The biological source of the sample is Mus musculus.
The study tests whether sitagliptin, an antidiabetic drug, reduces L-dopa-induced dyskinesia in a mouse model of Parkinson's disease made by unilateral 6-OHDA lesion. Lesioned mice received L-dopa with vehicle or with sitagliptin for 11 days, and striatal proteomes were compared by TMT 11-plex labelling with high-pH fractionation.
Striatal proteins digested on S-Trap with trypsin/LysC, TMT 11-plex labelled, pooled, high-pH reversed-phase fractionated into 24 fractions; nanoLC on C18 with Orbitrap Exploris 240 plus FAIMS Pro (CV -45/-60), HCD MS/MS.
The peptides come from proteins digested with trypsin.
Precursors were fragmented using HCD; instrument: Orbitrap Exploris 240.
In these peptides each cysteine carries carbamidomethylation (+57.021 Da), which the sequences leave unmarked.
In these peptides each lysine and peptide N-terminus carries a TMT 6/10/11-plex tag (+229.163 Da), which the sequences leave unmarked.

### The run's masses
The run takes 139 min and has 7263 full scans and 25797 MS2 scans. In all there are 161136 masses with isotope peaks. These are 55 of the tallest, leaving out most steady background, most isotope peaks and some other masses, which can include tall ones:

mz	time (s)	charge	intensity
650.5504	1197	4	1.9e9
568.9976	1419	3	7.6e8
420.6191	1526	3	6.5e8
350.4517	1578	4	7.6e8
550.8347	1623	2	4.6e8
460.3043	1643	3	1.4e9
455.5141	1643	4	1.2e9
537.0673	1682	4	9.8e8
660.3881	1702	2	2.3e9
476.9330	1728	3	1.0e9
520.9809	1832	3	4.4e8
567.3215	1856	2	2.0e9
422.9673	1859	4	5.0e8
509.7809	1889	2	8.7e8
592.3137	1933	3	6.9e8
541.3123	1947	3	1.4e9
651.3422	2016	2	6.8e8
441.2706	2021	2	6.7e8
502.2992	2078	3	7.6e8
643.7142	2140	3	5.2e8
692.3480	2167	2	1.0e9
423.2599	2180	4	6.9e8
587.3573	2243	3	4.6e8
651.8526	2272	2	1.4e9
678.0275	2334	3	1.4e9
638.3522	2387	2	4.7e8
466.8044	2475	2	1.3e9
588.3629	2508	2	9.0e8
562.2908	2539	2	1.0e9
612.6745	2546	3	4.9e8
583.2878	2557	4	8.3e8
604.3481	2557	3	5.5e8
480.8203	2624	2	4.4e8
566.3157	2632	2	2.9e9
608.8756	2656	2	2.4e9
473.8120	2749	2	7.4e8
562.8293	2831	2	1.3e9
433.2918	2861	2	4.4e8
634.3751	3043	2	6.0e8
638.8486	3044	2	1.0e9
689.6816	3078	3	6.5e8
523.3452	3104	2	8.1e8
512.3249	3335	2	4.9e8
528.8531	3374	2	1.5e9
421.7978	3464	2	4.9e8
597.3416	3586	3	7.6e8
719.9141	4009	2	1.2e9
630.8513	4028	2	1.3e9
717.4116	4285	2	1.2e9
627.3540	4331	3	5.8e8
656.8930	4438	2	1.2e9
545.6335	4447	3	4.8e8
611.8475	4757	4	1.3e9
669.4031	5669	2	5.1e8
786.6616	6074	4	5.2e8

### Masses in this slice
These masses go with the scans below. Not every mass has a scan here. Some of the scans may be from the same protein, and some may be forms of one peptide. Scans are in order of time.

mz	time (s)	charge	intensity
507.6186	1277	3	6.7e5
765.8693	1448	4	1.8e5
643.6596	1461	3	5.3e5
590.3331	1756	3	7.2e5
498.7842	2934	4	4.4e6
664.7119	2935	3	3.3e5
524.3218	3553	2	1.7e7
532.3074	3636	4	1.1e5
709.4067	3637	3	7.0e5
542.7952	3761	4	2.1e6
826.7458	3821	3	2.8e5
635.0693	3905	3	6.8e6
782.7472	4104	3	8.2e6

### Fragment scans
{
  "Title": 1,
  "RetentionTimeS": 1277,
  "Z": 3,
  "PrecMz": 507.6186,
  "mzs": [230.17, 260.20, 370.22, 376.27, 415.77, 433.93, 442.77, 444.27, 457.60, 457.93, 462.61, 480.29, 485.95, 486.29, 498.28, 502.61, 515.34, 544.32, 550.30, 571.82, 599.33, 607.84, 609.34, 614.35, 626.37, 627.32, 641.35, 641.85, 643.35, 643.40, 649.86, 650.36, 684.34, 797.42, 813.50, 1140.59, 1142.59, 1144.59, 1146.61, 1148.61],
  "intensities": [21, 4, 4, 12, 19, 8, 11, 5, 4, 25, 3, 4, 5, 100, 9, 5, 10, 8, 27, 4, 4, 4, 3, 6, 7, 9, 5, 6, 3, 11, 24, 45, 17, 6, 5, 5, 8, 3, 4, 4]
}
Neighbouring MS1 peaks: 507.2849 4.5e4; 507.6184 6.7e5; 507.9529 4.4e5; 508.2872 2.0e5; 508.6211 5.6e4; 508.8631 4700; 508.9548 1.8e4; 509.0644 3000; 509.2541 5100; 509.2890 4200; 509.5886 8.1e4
Proposed peptide: GM(ox)QEGLQRK
Confidence in the match: confident
Peak labels: 376.27 = y1, 415.77 = y5++, 480.29 = y6++, 515.34 = y2-NH3, 544.32 = y7++, 609.34 = y8-NH3++, 643.40 = y3-NH3, 813.50 = y5-NH3

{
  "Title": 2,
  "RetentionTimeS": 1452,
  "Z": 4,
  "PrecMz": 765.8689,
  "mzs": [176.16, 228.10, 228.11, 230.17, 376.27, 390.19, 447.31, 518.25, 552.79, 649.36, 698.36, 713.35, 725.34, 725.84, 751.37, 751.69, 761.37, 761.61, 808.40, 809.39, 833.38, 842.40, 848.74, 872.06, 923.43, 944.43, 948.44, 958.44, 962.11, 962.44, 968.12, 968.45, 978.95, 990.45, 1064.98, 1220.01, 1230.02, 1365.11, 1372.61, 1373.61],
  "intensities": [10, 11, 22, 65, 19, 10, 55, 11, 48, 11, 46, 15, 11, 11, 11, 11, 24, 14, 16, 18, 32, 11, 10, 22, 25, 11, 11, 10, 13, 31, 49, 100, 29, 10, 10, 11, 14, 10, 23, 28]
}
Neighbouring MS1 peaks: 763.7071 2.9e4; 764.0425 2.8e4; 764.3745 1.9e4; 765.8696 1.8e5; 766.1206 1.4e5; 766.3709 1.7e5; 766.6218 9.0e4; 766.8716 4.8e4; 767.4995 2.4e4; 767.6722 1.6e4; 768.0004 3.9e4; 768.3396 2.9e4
Proposed peptide: CQGKGDESETDKN(deam)NCSN(deam)AK
Confidence in the match: probable
Close rivals: CQGKGDESETDKNN(deam)CSN(deam)AK [unlikely]
These differ only in where the modification sits.
Peak labels (top candidate): 230.17 = intact tag, 376.27 = y1, 390.19 = b1, 447.31 = y2, 518.25 = b2, 552.79 = b6++, 649.36 = y4, 698.36 = y8++, 713.35 = b13+++, 725.34 = b9++, 725.84 = b9++ iso1, 751.37 = b14+++, 761.37 = p-H2O++++, 761.61 = p-NH3++++, 809.39 = y5, 833.38 = b11++, 872.06 = b17+++, 923.43 = y6, 978.95 = y13++, 1064.98 = y15++

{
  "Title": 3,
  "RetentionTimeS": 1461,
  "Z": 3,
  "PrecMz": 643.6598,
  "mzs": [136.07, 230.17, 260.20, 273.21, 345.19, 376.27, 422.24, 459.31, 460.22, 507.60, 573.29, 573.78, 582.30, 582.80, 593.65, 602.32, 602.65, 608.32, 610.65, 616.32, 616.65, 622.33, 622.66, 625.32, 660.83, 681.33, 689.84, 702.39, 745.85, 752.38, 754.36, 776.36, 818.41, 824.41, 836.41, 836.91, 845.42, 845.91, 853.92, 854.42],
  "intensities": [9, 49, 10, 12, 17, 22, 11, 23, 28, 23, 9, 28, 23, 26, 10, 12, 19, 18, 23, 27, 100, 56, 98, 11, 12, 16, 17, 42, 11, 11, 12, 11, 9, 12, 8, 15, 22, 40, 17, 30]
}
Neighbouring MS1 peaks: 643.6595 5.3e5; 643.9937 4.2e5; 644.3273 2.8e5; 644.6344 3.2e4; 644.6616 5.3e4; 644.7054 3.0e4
Proposed peptide: DDRIRYDNEM(ox)K
Confidence in the match: confident
Peak labels: 136.07 = imm Y, 230.17 = intact tag, 345.19 = b1, 376.27 = y1, 459.31 = y2-CH4SO, 460.22 = b2, 573.29 = b7-H2O++, 573.78 = b7-NH3++, 582.30 = b7++, 582.80 = b7++ iso1, 616.32 = b3, 622.33 = p-CH4SO+++, 622.66 = p-CH4SO+++ iso1, 702.39 = y4-CH4SO

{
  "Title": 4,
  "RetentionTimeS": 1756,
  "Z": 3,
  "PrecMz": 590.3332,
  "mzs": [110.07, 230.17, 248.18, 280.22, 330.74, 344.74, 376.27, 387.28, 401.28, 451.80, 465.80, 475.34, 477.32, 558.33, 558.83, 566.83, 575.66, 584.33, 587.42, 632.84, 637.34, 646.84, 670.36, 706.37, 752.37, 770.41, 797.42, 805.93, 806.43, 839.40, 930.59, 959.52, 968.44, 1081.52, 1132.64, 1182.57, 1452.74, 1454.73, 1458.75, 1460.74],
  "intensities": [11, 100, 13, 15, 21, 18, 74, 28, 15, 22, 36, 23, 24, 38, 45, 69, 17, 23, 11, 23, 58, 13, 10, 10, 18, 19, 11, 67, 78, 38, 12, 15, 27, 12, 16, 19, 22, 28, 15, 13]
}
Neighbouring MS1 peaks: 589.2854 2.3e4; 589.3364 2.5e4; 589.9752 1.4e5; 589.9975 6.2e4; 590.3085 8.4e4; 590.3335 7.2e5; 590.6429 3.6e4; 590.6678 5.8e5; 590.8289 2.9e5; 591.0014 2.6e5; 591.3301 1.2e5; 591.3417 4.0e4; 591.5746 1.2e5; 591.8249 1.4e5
Proposed peptide: KTLESDCTK
Confidence in the match: confident
Peak labels: 230.17 = intact tag, 344.74 = b2++, 376.27 = y1, 401.28 = b3++, 465.80 = b4++, 477.32 = y2, 566.83 = b6++, 584.33 = p-H2O+++, 587.42 = b1, 637.34 = y3, 646.84 = b7++, 752.37 = y4, 839.40 = y5, 930.59 = b4, 968.44 = y6, 1081.52 = y7, 1132.64 = b6, 1182.57 = y8

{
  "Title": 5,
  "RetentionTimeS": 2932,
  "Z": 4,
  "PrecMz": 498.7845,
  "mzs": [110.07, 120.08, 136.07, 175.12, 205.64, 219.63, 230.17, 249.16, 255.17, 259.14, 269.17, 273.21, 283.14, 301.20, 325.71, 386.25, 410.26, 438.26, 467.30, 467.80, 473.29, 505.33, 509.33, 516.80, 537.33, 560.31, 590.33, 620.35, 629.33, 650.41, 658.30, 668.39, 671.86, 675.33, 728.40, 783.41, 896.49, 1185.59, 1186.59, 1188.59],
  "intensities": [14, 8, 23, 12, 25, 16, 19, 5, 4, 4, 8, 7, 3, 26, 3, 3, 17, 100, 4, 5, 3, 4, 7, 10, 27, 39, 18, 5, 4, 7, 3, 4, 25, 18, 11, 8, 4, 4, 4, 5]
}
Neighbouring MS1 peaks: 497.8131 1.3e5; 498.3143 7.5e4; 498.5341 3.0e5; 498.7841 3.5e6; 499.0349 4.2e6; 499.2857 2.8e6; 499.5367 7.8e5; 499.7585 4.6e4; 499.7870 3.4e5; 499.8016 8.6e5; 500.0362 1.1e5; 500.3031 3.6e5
Proposed peptide: AHVLYFKN(deam)GNLTR
Confidence in the match: confident
Peak labels: 110.07 = imm H, 120.08 = imm F, 136.07 = imm Y, 175.12 = y1, 219.63 = b2++, 230.17 = intact tag, 259.14 = y2-NH3, 269.17 = b3++, 273.21 = a1, 301.20 = b1, 325.71 = b4++, 410.26 = a2, 438.26 = b2, 473.29 = internal KN(deam), 505.33 = internal FK, 509.33 = a3, 516.80 = y7++, 537.33 = b3, 560.31 = y5, 590.33 = y8++, 620.35 = internal FKN(deam), 650.41 = b4, 658.30 = y6-NH3, 668.39 = internal YFK, 671.86 = y9++, 675.33 = y6, 728.40 = y10++, 783.41 = internal YFKN(deam)

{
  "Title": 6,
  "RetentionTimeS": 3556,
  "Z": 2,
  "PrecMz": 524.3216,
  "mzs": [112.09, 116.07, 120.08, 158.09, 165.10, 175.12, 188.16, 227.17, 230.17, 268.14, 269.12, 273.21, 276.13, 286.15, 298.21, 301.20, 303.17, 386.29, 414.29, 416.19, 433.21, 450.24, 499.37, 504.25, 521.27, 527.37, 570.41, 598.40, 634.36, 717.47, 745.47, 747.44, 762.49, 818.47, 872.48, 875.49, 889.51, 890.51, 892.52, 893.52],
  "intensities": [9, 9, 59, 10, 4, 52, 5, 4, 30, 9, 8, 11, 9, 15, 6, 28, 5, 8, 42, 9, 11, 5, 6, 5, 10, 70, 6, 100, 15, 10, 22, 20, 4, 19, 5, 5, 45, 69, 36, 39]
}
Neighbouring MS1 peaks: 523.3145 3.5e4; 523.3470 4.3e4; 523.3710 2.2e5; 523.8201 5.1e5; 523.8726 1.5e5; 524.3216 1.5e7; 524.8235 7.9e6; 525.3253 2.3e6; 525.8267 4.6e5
Proposed peptide: ALLAFQR
Confidence in the match: confident
Peak labels: 112.09 = imm R-NH3, 120.08 = imm F, 158.09 = y1-NH3, 175.12 = y1, 227.17 = internal LL, 230.17 = intact tag, 273.21 = a1, 276.13 = internal FQ, 286.15 = y2-NH3, 298.21 = internal LLA, 301.20 = b1, 303.17 = y2, 386.29 = a2, 414.29 = b2, 433.21 = y3-NH3, 450.24 = y3, 499.37 = a3, 504.25 = y4-NH3, 521.27 = y4, 527.37 = b3, 570.41 = a4, 598.40 = b4, 634.36 = y5, 717.47 = a5, 745.47 = b5, 747.44 = y6

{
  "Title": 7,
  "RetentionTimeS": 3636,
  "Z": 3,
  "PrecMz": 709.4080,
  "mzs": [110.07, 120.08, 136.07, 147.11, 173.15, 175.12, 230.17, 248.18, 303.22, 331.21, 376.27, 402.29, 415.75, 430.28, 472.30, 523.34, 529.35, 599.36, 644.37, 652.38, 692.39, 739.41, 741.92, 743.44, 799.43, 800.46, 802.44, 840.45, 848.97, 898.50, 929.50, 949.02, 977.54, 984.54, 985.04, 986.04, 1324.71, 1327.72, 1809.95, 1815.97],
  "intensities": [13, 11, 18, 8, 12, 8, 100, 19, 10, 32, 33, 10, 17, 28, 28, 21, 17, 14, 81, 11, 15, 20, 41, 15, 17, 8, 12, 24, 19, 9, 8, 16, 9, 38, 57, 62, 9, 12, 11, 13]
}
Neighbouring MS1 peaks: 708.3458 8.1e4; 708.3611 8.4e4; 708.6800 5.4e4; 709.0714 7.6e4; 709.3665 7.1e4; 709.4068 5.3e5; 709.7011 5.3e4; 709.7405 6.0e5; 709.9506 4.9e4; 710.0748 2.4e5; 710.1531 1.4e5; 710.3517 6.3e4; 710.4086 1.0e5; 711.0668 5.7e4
Proposed peptide: TVVDVGEKTSEFK
Confidence in the match: confident
Peak labels: 120.08 = imm F, 230.17 = intact tag, 303.22 = a1, 331.21 = b1, 376.27 = y1, 402.29 = a2, 430.28 = b2, 523.34 = y2, 529.35 = b3, 599.36 = y6++, 644.37 = b4, 652.38 = y3, 692.39 = y8++, 739.41 = y4, 741.92 = y9++, 743.44 = b5, 799.43 = y10++, 800.46 = b6, 802.44 = b11++, 840.45 = y5, 848.97 = y11++, 898.50 = y12++, 929.50 = b7

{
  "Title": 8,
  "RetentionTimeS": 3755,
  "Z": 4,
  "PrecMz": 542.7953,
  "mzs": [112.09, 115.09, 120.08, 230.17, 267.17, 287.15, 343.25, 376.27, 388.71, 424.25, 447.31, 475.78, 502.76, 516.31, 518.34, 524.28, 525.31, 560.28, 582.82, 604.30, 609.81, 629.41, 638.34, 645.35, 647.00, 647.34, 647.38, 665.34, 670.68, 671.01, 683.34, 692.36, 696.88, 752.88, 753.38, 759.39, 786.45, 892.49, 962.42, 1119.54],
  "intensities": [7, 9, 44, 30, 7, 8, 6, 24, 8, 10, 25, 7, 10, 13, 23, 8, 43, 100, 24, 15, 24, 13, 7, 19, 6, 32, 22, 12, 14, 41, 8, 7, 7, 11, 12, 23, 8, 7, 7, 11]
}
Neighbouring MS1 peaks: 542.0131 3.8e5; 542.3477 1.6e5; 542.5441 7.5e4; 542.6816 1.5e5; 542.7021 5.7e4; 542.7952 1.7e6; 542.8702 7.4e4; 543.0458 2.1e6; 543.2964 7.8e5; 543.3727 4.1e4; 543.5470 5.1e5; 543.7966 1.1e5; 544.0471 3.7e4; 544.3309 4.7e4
Proposed peptide: FRENVEDVFREAAK
Confidence in the match: confident
Peak labels: 112.09 = imm R-NH3, 120.08 = imm F, 230.17 = intact tag, 267.17 = b2++, 376.27 = y1, 388.71 = b4++, 447.31 = y2, 475.78 = y6++, 502.76 = b6++, 516.31 = b2-NH3, 518.34 = y3, 525.31 = y7++, 560.28 = b7++, 582.82 = y8++, 609.81 = b8++, 638.34 = y9-H2O++, 645.35 = b3-NH3, 647.34 = y9++, 647.38 = y4, 683.34 = b9++, 696.88 = y10++, 752.88 = b10-NH3++, 753.38 = b10-NH3++ iso1, 759.39 = b4-NH3, 786.45 = y5-NH3, 1119.54 = b7

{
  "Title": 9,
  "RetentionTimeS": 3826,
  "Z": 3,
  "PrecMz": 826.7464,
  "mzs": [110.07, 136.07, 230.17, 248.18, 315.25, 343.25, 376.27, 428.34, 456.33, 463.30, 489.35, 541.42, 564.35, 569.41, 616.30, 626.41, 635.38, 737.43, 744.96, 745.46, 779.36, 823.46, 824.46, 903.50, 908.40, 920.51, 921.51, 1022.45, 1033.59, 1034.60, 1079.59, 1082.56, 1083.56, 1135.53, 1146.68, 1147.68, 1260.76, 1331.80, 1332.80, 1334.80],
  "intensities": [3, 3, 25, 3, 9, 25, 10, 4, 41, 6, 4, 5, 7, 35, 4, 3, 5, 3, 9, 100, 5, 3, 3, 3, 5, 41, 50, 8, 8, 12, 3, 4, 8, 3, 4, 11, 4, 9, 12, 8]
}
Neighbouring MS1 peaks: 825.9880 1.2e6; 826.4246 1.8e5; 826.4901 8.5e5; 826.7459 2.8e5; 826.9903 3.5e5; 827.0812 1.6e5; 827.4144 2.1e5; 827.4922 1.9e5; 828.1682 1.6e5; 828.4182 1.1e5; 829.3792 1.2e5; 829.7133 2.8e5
Proposed peptide: AEEGYENLLSPSDM(ox)AHIK
Confidence in the match: probable
Peak labels: 110.07 = imm H, 136.07 = imm Y, 230.17 = intact tag, 376.27 = y1, 489.35 = y2, 616.30 = b4, 626.41 = y3, 779.36 = b5, 908.40 = b6, 1022.45 = b7, 1079.59 = y8-CH4SO, 1135.53 = b8

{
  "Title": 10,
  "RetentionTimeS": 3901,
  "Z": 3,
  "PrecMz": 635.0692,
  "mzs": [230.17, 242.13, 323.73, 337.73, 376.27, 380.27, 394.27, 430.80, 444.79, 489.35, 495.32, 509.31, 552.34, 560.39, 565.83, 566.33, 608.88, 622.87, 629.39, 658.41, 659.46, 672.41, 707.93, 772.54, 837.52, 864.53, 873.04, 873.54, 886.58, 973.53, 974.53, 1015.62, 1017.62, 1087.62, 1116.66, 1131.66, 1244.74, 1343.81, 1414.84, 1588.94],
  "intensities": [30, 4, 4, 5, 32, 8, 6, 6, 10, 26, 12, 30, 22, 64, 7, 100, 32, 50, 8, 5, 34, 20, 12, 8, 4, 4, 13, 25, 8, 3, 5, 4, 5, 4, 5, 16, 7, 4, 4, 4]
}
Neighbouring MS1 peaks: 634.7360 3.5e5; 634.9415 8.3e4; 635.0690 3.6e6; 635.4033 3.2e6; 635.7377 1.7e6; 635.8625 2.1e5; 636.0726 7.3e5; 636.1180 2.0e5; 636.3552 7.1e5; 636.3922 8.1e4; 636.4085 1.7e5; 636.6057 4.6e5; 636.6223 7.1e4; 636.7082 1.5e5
Proposed peptide: SKLTENLVALK
Confidence in the match: confident
Peak labels: 230.17 = intact tag, 337.73 = b2++, 376.27 = y1, 394.27 = b3++, 444.79 = b4++, 489.35 = y2, 509.31 = b5++, 560.39 = y3, 566.33 = b6++, 622.87 = b7++, 629.39 = p-NH3+++, 659.46 = y4, 672.41 = b8++, 707.93 = b9++, 772.54 = y5, 886.58 = y6, 1015.62 = y7, 1017.62 = b5, 1116.66 = y8, 1131.66 = b6, 1244.74 = b7, 1343.81 = b8, 1414.84 = b9

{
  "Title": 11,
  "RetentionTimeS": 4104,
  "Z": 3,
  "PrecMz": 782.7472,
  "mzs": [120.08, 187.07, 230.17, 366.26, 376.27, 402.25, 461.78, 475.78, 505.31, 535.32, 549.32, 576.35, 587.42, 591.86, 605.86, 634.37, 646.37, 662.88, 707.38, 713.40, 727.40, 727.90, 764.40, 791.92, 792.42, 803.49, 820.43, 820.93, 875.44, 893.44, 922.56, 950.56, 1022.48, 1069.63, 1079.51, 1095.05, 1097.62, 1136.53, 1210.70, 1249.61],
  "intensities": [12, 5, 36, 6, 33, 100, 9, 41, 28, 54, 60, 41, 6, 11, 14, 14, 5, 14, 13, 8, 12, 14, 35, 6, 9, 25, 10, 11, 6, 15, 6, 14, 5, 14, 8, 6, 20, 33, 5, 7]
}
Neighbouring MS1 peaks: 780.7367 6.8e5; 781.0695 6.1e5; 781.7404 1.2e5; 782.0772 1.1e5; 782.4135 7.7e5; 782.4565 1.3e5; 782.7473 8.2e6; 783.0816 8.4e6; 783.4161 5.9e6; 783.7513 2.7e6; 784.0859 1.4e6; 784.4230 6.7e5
Proposed peptide: KTDFFIGGEEGMAEK
Confidence in the match: confident
Peak labels: 120.08 = imm F, 187.07 = internal GE, 230.17 = intact tag, 376.27 = y1, 402.25 = b3++, 475.78 = b4++, 505.31 = y2, 549.32 = b5++, 576.35 = y3, 587.42 = b1, 605.86 = b6++, 634.37 = b7++, 662.88 = b8++, 707.38 = y4, 727.40 = b9++, 727.90 = b9++ iso1, 764.40 = y5, 791.92 = b10++, 792.42 = b10++ iso1, 803.49 = b3, 820.43 = b11++, 820.93 = b11++ iso1, 875.44 = y6-H2O, 893.44 = y6, 922.56 = a4, 950.56 = b4, 1022.48 = y7, 1069.63 = a5, 1079.51 = y8, 1097.62 = b5, 1136.53 = y9, 1210.70 = b6, 1249.61 = y10

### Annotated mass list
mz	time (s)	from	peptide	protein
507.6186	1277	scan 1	GM(ox)QEGLQRK	Ttc7b
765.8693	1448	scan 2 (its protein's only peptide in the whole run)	CQGKGDESETDKN(deam)NCSN(deam)AK (site uncertain)	Kcna4 (rests on one peptide)
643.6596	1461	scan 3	DDRIRYDNEM(ox)K	Tfam
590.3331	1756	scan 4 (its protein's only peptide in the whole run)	KTLESDCTK	Cog4 (rests on one peptide)
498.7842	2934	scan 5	AHVLYFKN(deam)GNLTR	Ttc7b
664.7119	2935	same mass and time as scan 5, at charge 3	AHVLYFKN(deam)GNLTR	Ttc7b
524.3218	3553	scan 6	ALLAFQR	Ttc7b
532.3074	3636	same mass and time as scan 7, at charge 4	TVVDVGEKTSEFK	Ttc7b
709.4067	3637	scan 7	TVVDVGEKTSEFK	Ttc7b
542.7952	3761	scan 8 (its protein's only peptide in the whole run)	FRENVEDVFREAAK	Rhof (rests on one peptide)
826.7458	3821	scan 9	AEEGYENLLSPSDM(ox)AHIK	Lrpap1
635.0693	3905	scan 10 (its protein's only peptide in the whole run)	SKLTENLVALK	Cdk18 (or a close relative) (rests on one peptide)
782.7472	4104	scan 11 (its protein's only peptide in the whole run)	KTDFFIGGEEGMAEK	Nudc (rests on one peptide)

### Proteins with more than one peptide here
- Scans 1, 5, 6 and 7: 4 peptides of Tetratricopeptide repeat protein 7B (Ttc7b, E9Q6P5). These scans cover residues 225-237, 457-469 and 491-506 of its 843 residues.